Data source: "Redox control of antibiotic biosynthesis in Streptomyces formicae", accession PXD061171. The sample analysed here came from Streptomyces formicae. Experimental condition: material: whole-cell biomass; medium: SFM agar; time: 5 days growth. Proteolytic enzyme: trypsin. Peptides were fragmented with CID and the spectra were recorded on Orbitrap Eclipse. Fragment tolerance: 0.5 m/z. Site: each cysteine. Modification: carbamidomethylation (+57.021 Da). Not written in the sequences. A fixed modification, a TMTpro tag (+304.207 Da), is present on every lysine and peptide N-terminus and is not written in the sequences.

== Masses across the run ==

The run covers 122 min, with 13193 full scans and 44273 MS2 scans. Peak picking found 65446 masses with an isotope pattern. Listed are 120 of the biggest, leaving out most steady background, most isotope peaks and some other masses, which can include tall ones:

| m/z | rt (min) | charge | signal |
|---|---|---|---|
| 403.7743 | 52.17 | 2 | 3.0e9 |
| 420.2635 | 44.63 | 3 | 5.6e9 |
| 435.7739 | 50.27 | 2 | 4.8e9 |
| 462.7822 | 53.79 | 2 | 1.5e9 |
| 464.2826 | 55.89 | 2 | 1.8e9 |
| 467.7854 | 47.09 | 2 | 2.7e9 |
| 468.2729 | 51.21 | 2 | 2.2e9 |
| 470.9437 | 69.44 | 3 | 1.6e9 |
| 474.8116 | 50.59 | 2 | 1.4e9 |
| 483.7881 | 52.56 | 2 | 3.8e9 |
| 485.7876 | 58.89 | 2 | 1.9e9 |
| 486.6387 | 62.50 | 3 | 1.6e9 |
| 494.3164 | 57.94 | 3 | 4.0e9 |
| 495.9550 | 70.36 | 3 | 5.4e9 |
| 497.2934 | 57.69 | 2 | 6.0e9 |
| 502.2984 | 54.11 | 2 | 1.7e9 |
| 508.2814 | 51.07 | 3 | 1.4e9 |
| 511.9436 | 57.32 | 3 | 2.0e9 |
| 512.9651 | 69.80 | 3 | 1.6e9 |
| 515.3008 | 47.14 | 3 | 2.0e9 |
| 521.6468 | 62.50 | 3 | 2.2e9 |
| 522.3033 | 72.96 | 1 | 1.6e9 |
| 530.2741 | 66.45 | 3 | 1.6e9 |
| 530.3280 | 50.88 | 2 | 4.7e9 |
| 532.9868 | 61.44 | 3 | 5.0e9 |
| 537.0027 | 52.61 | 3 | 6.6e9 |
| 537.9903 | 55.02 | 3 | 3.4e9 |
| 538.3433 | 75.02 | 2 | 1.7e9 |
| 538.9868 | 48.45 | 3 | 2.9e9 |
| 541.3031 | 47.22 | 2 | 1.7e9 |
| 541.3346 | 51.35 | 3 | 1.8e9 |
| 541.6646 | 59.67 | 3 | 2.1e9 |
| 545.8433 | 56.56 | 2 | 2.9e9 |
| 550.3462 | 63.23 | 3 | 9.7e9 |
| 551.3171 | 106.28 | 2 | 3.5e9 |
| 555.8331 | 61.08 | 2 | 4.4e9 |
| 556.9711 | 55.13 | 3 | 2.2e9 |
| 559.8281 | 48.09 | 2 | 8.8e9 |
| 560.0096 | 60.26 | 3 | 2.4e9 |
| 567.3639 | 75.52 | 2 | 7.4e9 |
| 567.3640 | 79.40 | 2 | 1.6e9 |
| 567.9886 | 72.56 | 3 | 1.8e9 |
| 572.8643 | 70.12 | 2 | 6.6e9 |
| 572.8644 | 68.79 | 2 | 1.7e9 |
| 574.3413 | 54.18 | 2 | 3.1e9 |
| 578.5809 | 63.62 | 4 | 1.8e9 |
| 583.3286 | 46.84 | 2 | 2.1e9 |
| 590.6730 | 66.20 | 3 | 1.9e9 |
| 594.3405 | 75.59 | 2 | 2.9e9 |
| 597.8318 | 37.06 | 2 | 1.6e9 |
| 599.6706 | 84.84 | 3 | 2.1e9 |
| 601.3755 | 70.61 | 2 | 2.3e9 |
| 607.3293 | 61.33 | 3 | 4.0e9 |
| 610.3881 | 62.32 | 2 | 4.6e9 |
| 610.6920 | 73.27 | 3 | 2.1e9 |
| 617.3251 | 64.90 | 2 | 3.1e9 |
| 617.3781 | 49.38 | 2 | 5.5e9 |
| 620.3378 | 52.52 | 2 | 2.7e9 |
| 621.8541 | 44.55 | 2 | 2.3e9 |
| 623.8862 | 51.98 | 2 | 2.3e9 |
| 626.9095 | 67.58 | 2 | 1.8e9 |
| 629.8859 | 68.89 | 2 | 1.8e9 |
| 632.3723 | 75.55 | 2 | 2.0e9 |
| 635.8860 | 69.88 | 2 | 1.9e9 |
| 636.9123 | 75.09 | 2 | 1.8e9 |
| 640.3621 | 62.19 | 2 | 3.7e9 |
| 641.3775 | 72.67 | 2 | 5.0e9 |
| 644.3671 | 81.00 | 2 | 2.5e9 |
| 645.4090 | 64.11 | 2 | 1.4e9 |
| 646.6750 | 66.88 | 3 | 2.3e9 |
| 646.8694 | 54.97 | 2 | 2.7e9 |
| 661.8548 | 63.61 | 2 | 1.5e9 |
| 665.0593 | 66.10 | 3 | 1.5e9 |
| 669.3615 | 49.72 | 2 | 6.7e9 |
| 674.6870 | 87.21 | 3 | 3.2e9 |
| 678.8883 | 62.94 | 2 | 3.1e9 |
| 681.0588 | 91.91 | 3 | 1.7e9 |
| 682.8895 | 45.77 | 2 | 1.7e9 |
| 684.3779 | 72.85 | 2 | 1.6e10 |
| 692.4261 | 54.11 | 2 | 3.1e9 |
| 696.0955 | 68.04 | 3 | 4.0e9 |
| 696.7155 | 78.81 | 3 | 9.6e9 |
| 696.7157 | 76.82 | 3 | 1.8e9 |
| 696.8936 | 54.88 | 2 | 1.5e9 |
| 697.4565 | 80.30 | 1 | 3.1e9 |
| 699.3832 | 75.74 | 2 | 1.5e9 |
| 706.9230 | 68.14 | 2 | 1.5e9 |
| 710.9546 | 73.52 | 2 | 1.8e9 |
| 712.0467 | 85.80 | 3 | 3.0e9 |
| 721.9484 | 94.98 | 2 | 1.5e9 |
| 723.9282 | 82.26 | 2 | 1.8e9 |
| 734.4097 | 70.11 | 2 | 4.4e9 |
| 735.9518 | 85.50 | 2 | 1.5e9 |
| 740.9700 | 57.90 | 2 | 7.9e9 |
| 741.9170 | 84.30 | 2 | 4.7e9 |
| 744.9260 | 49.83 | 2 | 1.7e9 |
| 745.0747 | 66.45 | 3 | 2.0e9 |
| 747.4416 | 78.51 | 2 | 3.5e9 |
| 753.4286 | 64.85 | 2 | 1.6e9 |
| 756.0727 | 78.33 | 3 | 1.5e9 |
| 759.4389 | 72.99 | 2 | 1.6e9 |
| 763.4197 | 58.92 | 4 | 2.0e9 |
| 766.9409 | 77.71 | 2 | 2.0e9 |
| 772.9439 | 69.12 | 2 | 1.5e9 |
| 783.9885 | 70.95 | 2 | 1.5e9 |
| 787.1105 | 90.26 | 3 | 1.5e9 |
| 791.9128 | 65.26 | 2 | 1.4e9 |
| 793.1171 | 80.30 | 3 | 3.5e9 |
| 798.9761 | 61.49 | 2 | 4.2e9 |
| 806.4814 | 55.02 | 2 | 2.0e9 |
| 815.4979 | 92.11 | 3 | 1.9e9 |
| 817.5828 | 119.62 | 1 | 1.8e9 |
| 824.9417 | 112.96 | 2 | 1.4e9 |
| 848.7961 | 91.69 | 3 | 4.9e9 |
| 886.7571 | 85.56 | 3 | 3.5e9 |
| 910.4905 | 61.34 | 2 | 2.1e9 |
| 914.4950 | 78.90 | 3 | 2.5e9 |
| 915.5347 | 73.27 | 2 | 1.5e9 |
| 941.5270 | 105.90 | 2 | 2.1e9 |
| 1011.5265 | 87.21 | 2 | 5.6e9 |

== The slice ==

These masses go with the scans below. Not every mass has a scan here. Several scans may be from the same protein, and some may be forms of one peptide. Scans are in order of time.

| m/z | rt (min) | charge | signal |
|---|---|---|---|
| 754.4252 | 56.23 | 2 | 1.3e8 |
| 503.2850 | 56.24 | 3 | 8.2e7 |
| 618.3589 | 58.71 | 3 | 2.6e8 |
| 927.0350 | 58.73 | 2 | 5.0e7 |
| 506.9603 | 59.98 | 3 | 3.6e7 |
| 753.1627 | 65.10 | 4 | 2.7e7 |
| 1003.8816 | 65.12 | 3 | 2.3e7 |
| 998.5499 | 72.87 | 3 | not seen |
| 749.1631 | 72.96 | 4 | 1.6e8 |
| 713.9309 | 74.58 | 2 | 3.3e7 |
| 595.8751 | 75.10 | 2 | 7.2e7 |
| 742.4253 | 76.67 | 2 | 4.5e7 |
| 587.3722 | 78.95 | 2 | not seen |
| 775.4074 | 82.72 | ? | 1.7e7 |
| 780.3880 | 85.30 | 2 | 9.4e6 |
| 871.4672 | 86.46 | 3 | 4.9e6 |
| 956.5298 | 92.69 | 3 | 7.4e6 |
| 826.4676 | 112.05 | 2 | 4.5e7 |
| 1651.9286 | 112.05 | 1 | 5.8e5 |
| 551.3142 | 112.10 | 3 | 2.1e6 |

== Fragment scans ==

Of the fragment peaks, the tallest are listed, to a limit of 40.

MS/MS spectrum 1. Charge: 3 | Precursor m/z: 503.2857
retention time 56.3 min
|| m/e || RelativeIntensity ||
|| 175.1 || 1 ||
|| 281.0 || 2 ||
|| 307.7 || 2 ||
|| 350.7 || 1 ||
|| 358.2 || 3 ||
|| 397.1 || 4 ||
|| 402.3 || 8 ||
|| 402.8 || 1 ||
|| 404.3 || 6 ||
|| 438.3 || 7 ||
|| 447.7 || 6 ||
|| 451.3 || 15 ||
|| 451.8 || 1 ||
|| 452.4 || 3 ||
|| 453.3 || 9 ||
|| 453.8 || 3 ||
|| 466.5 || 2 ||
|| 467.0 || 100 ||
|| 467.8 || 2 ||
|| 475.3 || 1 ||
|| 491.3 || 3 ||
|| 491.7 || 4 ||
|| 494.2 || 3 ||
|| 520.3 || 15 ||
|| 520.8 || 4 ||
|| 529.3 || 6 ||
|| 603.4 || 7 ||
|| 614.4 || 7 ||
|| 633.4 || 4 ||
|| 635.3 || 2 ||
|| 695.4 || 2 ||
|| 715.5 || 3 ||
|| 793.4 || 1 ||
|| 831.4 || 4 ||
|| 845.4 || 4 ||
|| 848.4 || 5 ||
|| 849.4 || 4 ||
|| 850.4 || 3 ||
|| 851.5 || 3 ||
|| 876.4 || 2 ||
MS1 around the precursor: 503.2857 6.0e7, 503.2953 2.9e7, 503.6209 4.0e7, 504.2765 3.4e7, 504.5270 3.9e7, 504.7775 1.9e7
Fragment matches: 451.3 = y1 +K, 614.4 = y2 +Y, 715.5 = y3 +T, 438.3 = y4^2+ +C, 633.4 = b4, 793.4 = b5 +C, 447.7 = b6^2+ +T, 520.3 = b3 or b7-H2O^2+
Top candidate: GASICTYK, almost certain
Source protein: NADH-quinone oxidoreductase subunit E (KY5_4711, A0A291QDF1)

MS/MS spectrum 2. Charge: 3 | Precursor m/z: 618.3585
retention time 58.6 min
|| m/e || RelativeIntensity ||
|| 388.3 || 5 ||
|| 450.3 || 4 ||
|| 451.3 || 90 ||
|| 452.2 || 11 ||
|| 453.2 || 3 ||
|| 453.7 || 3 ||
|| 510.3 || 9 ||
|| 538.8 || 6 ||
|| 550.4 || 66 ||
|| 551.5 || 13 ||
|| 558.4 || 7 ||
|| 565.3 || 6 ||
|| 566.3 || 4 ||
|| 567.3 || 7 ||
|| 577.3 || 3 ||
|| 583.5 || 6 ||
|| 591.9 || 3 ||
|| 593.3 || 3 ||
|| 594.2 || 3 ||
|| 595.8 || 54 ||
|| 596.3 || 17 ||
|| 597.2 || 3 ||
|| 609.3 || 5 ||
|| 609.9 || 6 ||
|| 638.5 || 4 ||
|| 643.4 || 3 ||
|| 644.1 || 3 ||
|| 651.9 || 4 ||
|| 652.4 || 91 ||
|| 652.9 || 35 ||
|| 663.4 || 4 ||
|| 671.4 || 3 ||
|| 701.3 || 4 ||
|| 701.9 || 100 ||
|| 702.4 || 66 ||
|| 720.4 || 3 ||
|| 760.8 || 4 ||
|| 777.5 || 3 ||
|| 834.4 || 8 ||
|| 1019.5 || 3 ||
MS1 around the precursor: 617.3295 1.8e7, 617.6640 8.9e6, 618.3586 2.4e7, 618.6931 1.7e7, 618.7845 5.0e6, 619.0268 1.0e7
Fragment matches: 451.3 = y1 +K, 550.4 = y2 +V, 663.4 = y3 +L, 720.4 = y4 +G, 777.5 = y5 +G, 834.4 = y6 +G, 1019.5 = b7, 510.3 = b7^2+, 538.8 = b8^2+ +G, 567.3 = b9^2+ +G, 595.8 = b10^2+ +G, 652.4 = b11^2+ +L, 701.9 = b12^2+ +V, 452.2 = y1 isotope, 551.5 = y2 isotope
Top candidate: TEVEGQAGGGLVK, almost certain
Source protein: Nucleoid-associated protein KY5_4283 (KY5_4283, A0A291QC68)

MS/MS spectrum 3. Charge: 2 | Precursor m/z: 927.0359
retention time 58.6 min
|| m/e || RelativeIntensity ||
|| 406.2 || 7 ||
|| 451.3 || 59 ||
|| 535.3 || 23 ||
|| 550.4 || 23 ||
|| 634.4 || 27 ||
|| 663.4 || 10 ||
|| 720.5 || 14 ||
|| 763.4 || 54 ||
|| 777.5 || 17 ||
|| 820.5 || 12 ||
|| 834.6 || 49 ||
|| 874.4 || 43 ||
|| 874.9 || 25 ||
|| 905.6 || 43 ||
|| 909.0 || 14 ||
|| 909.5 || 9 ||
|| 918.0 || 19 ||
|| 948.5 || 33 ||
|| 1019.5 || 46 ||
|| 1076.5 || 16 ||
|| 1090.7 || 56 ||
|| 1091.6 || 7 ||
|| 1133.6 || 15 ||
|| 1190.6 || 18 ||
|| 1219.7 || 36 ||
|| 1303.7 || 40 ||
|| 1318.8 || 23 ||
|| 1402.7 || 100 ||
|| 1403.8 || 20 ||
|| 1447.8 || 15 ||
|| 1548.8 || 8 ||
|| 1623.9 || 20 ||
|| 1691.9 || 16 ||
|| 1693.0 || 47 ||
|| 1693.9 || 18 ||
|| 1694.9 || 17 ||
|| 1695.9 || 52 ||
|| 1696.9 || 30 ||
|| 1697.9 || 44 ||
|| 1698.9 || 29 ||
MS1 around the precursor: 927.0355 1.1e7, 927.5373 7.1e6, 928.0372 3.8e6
The same neutral mass as scan 2, at another charge and at about the same time. Shared peaks include scan 2's b7, y1, y2, y3, y4, y5 and y6.
Fragment matches: 451.3 = y1 +K, 550.4 = y2 +V, 663.4 = y3 +L, 720.5 = y4 +G, 777.5 = y5 +G, 834.6 = y6 +G, 905.6 = y7 +A, 1090.7 = y9 +GQ, 1219.7 = y10 +E, 1318.8 = y11 +V, 1447.8 = y12 +E, 406.2 = b1 +T, 535.3 = b2 +E, 634.4 = b3 +V, 763.4 = b4 +E, 820.5 = b5 +G, 948.5 = b6 +Q, 1019.5 = b7 +A, 1076.5 = b8 +G, 1133.6 = b9 +G, 1190.6 = b10 +G, 1303.7 = b11 +L, 1402.7 = b12 +V, 918.0 = prec-H2O^2+, 1091.6 = y9 isotope, 1403.8 = b12 isotope
Top candidate: TEVEGQAGGGLVK, almost certain
Source protein: Nucleoid-associated protein KY5_4283 (KY5_4283, A0A291QC68)

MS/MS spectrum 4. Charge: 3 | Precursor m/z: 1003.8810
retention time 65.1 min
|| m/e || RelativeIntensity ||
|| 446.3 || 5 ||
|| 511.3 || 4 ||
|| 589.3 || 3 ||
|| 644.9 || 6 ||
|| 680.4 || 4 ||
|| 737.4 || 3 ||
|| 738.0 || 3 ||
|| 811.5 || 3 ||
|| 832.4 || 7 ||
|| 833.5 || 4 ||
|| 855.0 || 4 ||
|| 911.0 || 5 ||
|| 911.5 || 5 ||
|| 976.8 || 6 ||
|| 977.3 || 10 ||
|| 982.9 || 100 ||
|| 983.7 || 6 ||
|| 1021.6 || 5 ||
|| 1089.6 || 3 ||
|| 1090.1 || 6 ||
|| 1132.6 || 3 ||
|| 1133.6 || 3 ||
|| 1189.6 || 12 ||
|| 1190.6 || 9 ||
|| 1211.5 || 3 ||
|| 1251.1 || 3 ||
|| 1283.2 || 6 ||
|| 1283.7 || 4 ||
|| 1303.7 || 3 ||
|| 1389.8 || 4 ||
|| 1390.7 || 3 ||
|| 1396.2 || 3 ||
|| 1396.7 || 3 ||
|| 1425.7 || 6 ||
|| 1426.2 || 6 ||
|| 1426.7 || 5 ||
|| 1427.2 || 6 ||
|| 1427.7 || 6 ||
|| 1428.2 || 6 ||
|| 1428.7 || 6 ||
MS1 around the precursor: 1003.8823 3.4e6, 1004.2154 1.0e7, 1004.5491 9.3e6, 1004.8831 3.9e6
Fragment matches: 446.3 = y4, 832.4 = y8, 1132.6 = y12, 1189.6 = y13 +G, 1389.8 = y15 +SL, 589.3 = b3 +NAV, 1021.6 = b4 +K, 644.9 = b7^2+ +PAV, 680.4 = b8^2+ +A, 737.4 = b9^2+ +N, 1089.6 = b17^2+, 833.5 = y8 isotope, 1190.6 = y13 isotope, 1390.7 = y15 isotope
Top candidate: NAVKPAVANM[+15.9949]SLGGGADSALDTAVR, almost certain
Source protein: Alkaline serine exoprotease A (KY5_5185, A0A291QFG7)

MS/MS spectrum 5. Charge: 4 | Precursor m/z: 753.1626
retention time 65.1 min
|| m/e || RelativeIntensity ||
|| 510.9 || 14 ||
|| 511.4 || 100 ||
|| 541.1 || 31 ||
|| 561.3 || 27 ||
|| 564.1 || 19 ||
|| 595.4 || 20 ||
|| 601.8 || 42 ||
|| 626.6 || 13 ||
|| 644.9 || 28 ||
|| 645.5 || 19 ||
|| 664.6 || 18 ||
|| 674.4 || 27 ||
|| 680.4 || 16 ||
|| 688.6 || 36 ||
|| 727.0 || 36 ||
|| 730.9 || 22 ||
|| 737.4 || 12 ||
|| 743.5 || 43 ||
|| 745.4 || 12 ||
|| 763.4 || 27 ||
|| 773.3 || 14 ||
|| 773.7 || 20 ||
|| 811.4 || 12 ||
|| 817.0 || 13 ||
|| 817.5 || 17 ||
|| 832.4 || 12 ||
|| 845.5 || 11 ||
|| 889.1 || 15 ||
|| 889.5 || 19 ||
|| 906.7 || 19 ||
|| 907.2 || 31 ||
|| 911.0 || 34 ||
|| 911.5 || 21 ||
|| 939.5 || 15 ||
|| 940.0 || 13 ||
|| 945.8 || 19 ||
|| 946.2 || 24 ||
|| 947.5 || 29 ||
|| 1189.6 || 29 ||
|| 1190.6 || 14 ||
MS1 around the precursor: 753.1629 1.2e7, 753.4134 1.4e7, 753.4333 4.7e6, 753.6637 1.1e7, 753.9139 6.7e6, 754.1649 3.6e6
The same neutral mass as scan 4, in a different charge state and at about the same time. The peaks in common include that scan's b7^2+, b8^2+, b9^2+, y8 and y13.
Fragment matches: 561.3 = y5, 674.4 = y6 +L, 745.4 = y7 +A, 832.4 = y8 +S, 947.5 = y9 +D, 1189.6 = y13, 511.4 = b4^2+, 644.9 = b7^2+ +PAV, 680.4 = b8^2+ +A, 737.4 = b9^2+ +N, 939.5 = b13^2+, 817.0 = y17-H2O^2+, 595.4 = y13^2+ or b6^2+, 911.0 = y19^2+ or b12^2+, 1190.6 = y13 isotope
Top candidate: NAVKPAVANM[+15.9949]SLGGGADSALDTAVR, almost certain
Source protein: Alkaline serine exoprotease A (KY5_5185, A0A291QFG7)

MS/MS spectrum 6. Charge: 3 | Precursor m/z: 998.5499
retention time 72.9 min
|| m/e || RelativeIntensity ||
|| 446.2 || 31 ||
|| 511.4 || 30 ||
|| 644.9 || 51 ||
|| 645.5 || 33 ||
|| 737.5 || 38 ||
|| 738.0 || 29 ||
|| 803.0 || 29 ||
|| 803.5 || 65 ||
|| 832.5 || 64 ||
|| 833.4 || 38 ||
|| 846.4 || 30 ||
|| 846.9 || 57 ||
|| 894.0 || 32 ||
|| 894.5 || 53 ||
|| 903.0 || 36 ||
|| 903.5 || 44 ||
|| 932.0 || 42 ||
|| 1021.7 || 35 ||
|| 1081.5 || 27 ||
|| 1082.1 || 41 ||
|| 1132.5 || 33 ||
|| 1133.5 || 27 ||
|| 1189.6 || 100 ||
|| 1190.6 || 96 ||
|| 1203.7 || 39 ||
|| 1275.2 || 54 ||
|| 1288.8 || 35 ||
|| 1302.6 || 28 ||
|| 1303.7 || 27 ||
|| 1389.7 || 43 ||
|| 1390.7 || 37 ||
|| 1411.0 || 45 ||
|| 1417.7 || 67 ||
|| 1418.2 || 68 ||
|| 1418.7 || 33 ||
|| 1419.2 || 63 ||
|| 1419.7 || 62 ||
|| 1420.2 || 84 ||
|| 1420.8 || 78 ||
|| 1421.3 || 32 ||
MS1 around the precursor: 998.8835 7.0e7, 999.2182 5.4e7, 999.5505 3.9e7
Against scan 4, the neutral mass is about 15.99 Da lighter. Shared peaks include that scan's b4, b7^2+, b9^2+, y4, y8, y12, y13 and y15. Shifted by that mass, divided by the ion's charge: scan 4's b17^2+ to 1082.1.
Fragment matches: 446.2 = y4, 832.5 = y8, 1132.5 = y12, 1189.6 = y13 +G, 1302.6 = y14 +L, 1389.7 = y15 +S, 1021.7 = b4, 511.4 = b4^2+, 1288.8 = b7 +PAV, 644.9 = b7^2+, 737.5 = b9^2+ +AN, 803.0 = b10^2+ +M, 846.4 = b11^2+ +S, 932.0 = b13^2+ +LG, 1082.1 = b17^2+, 1275.2 = b21^2+, 903.0 = y19^2+ or b12^2+, 833.4 = y8 isotope, 1133.5 = y12 isotope, 1303.7 = y14 isotope, 1390.7 = y15 isotope
Top candidate: NAVKPAVANMSLGGGADSALDTAVR, highly likely
Source protein: Alkaline serine exoprotease A (KY5_5185, A0A291QFG7)

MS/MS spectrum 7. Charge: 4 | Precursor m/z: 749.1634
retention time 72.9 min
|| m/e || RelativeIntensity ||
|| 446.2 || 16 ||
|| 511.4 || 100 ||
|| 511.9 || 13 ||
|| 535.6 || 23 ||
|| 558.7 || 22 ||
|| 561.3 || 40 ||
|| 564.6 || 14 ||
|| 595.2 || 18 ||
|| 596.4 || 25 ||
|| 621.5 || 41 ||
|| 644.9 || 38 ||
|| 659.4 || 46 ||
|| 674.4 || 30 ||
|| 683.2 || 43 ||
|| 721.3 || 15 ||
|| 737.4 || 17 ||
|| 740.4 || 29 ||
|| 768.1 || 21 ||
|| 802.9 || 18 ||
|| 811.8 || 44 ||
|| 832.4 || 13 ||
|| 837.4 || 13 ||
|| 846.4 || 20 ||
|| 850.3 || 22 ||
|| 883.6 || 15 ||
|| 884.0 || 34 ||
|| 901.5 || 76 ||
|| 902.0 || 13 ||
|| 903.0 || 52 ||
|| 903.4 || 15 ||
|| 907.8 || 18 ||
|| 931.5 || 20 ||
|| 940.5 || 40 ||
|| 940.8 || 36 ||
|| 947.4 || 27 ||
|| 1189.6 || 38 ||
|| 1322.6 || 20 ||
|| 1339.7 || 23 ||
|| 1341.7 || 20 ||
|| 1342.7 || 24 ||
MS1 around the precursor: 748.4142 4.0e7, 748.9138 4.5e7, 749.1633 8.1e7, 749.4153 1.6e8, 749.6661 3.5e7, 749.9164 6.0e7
Same neutral mass as scan 6, in a different charge state and at about the same time. The peaks in common include scan 6's b4^2+, b7^2+, b9^2+, b11^2+, y4, y8 and y13.
Fragment matches: 446.2 = y4, 561.3 = y5 +D, 674.4 = y6 +L, 832.4 = y8 +SA, 947.4 = y9 +D, 1189.6 = y13, 511.4 = b4^2+, 644.9 = b7^2+ +PAV, 737.4 = b9^2+ +AN, 846.4 = b11^2+ +MS, 931.5 = b13^2+ +LG, 1342.7 = b8-NH3, 595.2 = y13^2+ or b6^2+, 802.9 = b10^2+ or y22^3+, 903.0 = y19^2+ or b12^2+
Top candidate: NAVKPAVANMSLGGGADSALDTAVR, almost certain
Source protein: Alkaline serine exoprotease A (KY5_5185, A0A291QFG7)

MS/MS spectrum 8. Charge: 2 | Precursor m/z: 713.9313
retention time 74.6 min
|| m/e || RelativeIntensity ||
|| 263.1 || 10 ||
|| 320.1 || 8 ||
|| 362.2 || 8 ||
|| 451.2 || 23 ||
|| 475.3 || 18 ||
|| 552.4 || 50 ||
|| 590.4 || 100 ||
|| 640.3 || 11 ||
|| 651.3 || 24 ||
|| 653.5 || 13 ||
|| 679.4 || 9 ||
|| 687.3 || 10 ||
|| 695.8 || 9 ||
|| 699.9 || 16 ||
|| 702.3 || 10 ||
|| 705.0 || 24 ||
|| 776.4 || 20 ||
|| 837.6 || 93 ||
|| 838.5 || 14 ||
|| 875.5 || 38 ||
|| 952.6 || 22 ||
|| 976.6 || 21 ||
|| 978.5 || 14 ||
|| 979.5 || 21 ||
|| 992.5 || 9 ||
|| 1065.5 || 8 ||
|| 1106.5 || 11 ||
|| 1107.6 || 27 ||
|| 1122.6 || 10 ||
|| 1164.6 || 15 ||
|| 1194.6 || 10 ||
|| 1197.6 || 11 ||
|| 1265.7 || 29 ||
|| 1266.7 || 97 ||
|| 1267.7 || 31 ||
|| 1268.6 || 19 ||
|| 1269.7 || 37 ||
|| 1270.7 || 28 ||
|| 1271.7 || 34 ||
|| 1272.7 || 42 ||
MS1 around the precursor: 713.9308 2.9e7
Fragment matches: 451.2 = y1 +K, 552.4 = y2 +T, 651.3 = y3 +V, 837.6 = y4 +W, 952.6 = y5 +D, 1065.5 = y6 +I, 362.2 = b1 +G, 475.3 = b2 +I, 590.4 = b3 +D, 776.4 = b4 +W, 875.5 = b5 +V, 976.6 = b6 +T, 705.0 = prec-H2O^2+, 838.5 = y4 isotope
Top candidate: GIDWVTK, almost certain
Source protein: Alkaline serine exoprotease A (KY5_5185, A0A291QFG7)

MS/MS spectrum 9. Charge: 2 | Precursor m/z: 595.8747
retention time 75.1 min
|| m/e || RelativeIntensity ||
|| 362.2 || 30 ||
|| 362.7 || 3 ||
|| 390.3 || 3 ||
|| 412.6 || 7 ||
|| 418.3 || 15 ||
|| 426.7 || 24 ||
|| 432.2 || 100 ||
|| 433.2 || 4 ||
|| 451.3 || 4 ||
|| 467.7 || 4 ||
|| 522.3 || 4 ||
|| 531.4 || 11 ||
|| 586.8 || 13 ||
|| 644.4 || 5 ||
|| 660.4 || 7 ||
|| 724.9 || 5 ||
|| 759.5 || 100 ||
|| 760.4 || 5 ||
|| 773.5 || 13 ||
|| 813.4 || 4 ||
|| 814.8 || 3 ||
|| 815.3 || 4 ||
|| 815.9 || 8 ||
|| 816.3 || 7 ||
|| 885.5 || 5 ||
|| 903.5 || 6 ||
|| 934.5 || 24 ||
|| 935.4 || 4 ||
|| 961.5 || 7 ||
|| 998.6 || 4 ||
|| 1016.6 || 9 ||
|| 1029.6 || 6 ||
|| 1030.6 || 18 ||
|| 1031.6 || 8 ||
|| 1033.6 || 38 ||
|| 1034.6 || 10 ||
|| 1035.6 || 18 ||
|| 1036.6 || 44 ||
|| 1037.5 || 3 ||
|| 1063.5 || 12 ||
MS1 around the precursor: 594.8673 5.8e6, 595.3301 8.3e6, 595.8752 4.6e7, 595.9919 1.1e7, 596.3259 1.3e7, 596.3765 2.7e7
Fragment matches: 432.2 = y4, 660.4 = y6 +LD, 773.5 = y7 +I, 418.3 = b1 +L, 531.4 = b2 +I, 644.4 = b3 +L, 759.5 = b4 +D, 903.5 = b6 +GS, 1016.6 = b7 +I, 885.5 = b6-H2O, 998.6 = b7-H2O, 390.3 = a1, 586.8 = prec-H2O^2+, 433.2 = y4 isotope, 760.4 = b4 isotope
Top candidate: LILDGSIR, almost certain
Source protein: L-lactate dehydrogenase (KY5_6713, A0A291QJ43)

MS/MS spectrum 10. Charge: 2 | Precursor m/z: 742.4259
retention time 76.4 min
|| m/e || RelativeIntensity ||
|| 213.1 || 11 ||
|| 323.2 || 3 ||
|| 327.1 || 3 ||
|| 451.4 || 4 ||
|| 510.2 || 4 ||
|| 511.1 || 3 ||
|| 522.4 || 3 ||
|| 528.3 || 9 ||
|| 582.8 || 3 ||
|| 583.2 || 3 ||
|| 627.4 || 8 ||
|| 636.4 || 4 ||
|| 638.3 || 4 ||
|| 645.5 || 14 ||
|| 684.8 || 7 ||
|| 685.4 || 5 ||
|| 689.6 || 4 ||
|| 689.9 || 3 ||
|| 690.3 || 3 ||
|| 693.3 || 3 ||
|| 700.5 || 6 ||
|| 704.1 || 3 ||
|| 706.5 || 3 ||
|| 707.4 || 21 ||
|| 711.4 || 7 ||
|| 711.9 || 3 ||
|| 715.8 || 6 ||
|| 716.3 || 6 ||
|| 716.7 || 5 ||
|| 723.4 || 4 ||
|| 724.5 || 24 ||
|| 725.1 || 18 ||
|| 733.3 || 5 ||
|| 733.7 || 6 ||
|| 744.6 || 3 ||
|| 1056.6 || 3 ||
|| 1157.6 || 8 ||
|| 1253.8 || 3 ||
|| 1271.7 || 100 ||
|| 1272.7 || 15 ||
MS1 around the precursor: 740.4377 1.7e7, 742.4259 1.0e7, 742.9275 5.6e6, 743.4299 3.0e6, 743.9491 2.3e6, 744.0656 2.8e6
Fragment matches: 213.1 = y2 +PP, 327.1 = y3 +N, 645.5 = b3 +LLN, 744.6 = b4 +V, 1056.6 = b8, 1157.6 = b9 +T, 1271.7 = b10 +N, 723.4 = y8-NH3, 627.4 = b3-H2O, 1253.8 = b10-H2O, 1272.7 = b10 isotope
Top candidate: LLNVPGGTTNPP, highly likely
Source protein: Alkaline serine exoprotease A (KY5_5185, A0A291QFG7)

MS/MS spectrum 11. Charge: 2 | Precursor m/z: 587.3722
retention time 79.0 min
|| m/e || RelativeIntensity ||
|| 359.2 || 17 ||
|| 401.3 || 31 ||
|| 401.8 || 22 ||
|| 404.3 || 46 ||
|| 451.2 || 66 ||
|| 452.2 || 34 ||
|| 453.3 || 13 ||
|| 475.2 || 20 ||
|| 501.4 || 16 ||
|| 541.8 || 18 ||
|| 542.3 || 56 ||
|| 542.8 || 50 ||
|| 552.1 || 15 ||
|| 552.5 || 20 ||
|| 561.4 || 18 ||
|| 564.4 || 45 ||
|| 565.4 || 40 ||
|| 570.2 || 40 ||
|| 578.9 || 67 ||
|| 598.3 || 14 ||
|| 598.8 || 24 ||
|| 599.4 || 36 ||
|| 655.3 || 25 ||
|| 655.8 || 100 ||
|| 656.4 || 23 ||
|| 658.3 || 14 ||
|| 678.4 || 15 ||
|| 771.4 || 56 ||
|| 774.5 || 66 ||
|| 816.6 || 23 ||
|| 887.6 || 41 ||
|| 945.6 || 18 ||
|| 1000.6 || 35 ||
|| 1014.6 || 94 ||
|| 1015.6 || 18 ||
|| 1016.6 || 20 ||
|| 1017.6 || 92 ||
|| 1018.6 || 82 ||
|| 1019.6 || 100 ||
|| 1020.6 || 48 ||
Fragment matches: no assignments
Top candidate: not identified

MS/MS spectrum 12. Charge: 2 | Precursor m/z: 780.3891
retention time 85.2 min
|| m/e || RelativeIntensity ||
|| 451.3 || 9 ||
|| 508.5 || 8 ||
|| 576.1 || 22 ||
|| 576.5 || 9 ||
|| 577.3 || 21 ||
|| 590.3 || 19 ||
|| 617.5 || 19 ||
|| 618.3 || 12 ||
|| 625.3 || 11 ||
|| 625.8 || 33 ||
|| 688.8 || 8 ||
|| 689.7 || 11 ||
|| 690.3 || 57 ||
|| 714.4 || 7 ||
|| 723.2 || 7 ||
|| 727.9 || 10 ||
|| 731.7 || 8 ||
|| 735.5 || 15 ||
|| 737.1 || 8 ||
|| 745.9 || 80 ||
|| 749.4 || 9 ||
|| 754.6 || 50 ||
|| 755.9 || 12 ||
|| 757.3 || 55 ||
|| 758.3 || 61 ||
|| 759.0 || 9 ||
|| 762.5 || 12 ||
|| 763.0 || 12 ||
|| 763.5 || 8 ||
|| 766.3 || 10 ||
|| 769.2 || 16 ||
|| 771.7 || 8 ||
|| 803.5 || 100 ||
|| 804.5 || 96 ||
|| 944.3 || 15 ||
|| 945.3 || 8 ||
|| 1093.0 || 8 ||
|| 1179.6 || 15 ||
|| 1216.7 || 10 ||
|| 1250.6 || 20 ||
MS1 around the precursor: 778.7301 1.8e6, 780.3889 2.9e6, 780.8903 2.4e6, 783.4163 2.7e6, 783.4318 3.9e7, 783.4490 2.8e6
Fragment matches: 757.3 = y6, 617.5 = b4, 803.5 = b5 +W, 771.7 = prec-H2O^2+
Top candidate: AVAAWPDYAEY, about even
Source protein: AclJ (KY5_0451, A0A291Q168), if the peptide is right

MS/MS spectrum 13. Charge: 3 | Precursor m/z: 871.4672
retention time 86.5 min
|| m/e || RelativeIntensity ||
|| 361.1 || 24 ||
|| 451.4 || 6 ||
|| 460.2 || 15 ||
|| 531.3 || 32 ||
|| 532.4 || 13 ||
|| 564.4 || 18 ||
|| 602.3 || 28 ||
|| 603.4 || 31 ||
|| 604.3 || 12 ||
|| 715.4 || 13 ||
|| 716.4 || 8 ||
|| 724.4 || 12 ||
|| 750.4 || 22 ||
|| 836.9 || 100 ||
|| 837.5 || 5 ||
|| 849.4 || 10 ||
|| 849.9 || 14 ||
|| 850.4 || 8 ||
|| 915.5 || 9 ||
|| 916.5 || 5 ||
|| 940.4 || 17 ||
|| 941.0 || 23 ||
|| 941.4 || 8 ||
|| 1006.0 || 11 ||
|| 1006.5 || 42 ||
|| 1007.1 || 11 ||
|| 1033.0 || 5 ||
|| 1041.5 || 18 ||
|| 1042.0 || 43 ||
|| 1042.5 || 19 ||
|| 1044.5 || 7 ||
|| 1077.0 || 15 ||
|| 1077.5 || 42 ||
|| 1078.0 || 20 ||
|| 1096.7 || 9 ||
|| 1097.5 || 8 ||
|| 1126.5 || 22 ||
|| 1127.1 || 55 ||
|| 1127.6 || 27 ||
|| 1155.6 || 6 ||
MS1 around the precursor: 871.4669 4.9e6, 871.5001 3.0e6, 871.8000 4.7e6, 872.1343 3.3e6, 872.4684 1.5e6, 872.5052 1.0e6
Fragment matches: 361.1 = y3 +GER, 460.2 = y4 +V, 531.3 = y5 +A, 602.3 = y6 +A, 715.4 = y7 +L, 915.5 = y9 +SL, 1044.5 = y10 +E, 603.4 = b3 +INA, 1096.7 = b8, 849.9 = b14^2+, 1006.5 = b17^2+ +SLL, 1042.0 = b18^2+ +A, 1077.5 = b19^2+ +A, 1127.1 = b20^2+ +V, 837.5 = b6-NH3, 940.4 = b16-H2O^2+, 750.4 = y15-NH3^2+ or y15-H2O^2+, 604.3 = b3 isotope, 916.5 = y9 isotope, 1097.5 = b8 isotope
Top candidate: INAPGPELSGAEQESLLAAVGER, highly likely
Source protein: 1-phosphofructokinase (KY5_3405c, A0A291QAB2)

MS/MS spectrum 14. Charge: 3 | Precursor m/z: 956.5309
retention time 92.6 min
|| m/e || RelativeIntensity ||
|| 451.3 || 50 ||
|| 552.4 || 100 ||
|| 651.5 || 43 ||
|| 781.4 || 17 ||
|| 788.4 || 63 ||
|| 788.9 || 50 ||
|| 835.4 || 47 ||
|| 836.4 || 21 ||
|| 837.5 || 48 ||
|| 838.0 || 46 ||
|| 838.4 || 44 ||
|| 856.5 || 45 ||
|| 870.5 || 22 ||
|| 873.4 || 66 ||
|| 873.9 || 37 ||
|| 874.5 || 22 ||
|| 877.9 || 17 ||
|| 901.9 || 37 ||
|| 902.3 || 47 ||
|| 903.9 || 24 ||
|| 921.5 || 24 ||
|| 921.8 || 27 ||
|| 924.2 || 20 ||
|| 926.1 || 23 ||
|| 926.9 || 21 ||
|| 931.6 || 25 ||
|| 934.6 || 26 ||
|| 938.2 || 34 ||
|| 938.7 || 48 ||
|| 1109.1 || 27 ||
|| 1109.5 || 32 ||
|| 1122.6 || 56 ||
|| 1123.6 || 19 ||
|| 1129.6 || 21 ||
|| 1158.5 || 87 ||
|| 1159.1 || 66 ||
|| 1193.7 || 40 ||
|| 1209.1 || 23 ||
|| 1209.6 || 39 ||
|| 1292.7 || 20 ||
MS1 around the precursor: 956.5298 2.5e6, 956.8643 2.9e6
Fragment matches: 451.3 = y1 +K, 552.4 = y2 +T, 651.5 = y3 +V, 837.5 = y4 +W, 1122.6 = y7 +GID, 1193.7 = y8 +A, 1292.7 = y9 +V, 931.6 = b6, 788.4 = b13^2+, 838.0 = b14^2+ +V, 873.4 = b15^2+ +A, 902.3 = b16^2+ +G, 1109.5 = b19^2+ +IDW, 1158.5 = b20^2+ +V, 1209.6 = b21^2+ +T, 856.5 = b5-H2O, 1123.6 = y7 isotope
Top candidate: VLNN[+0.9840]QGSGTTAQVVAGIDWVTK, about even; VLN[+0.9840]NQGSGTTAQVVAGIDWVTK, about even; VLNNQ[+0.9840]GSGTTAQVVAGIDWVTK, less likely
Source protein: Alkaline serine exoprotease A (KY5_5185, A0A291QFG7)

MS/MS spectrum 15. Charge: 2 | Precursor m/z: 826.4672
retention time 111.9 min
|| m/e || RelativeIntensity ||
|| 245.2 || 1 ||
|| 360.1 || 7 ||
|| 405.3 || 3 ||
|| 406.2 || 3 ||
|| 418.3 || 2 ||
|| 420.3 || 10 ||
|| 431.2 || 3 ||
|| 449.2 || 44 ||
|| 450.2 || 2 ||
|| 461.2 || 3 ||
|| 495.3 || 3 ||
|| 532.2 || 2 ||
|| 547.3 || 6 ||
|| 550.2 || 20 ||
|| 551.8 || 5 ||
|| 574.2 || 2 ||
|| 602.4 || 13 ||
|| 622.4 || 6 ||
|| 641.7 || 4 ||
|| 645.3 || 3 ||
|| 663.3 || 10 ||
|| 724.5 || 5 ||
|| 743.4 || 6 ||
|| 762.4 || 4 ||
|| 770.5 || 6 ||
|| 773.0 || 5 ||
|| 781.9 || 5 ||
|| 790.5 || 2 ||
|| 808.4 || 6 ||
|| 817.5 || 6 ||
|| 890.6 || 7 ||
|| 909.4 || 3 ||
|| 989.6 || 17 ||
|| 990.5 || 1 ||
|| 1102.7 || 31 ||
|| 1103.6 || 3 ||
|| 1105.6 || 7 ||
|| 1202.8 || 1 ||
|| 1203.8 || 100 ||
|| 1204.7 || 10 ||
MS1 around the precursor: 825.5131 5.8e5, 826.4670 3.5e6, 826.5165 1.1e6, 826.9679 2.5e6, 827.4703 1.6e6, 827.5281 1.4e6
Fragment matches: 449.2 = y4, 550.2 = y5 +T, 663.3 = y6 +L, 762.4 = y7 +V, 909.4 = y8 +F, 1105.6 = y10 +PV, 547.3 = b2 +EI, 743.4 = b4 +PV, 890.6 = b5 +F, 989.6 = b6 +V, 1102.7 = b7 +L, 1203.8 = b8 +T, 431.2 = y4-H2O, 532.2 = y5-H2O, 645.3 = y6-H2O, 817.5 = prec-H2O^2+, 450.2 = y4 isotope, 1103.6 = b7 isotope, 1204.7 = b8 isotope
Top candidate: EIPVFVLTPFDA, almost certain
Source protein: AclJ (KY5_0451, A0A291Q168)

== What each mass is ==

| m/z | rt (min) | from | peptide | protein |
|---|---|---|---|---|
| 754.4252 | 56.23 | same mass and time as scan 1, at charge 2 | GASICTYK | NADH-quinone oxidoreductase subunit E (A0A291QDF1) |
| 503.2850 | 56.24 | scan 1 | GASICTYK | NADH-quinone oxidoreductase subunit E (A0A291QDF1) |
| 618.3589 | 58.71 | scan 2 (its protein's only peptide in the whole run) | TEVEGQAGGGLVK | Nucleoid-associated protein KY5_4283 (A0A291QC68) (rests on one peptide) |
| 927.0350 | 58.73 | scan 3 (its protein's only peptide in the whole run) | TEVEGQAGGGLVK | Nucleoid-associated protein KY5_4283 (A0A291QC68) (rests on one peptide) |
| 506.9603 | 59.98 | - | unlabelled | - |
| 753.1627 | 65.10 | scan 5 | NAVKPAVANM[+15.9949]SLGGGADSALDTAVR | Alkaline serine exoprotease A (A0A291QFG7) |
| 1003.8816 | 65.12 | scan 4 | NAVKPAVANM[+15.9949]SLGGGADSALDTAVR | Alkaline serine exoprotease A (A0A291QFG7) |
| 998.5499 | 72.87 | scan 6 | NAVKPAVANMSLGGGADSALDTAVR | Alkaline serine exoprotease A (A0A291QFG7) |
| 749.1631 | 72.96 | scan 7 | NAVKPAVANMSLGGGADSALDTAVR | Alkaline serine exoprotease A (A0A291QFG7) |
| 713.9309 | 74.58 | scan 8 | GIDWVTK | Alkaline serine exoprotease A (A0A291QFG7) |
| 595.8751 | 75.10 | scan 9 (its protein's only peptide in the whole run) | LILDGSIR | L-lactate dehydrogenase (A0A291QJ43) (rests on one peptide) |
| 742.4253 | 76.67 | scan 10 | LLNVPGGTTNPP | Alkaline serine exoprotease A (A0A291QFG7) |
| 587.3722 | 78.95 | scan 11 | unlabelled | - |
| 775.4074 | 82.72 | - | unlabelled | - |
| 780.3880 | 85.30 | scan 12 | AVAAWPDYAEY (only a guess) | AclJ (A0A291Q168), if the peptide is right |
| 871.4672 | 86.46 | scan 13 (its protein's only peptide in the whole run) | INAPGPELSGAEQESLLAAVGER | 1-phosphofructokinase (A0A291QAB2) (rests on one peptide) |
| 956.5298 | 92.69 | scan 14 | VLNN[+0.9840]QGSGTTAQVVAGIDWVTK (site uncertain) | Alkaline serine exoprotease A (A0A291QFG7) |
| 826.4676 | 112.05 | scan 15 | EIPVFVLTPFDA | AclJ (A0A291Q168) |
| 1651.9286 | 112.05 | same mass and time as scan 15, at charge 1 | EIPVFVLTPFDA | AclJ (A0A291Q168) |
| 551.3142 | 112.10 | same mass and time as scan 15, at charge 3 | EIPVFVLTPFDA | AclJ (A0A291Q168) |

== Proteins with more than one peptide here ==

- Scans 4, 5, 6, 7, 8, 10 and 14: 4 peptides of Alkaline serine exoprotease A (KY5_5185, A0A291QFG7). These scans cover residues 224-270 and 399-410 of its 524 residues.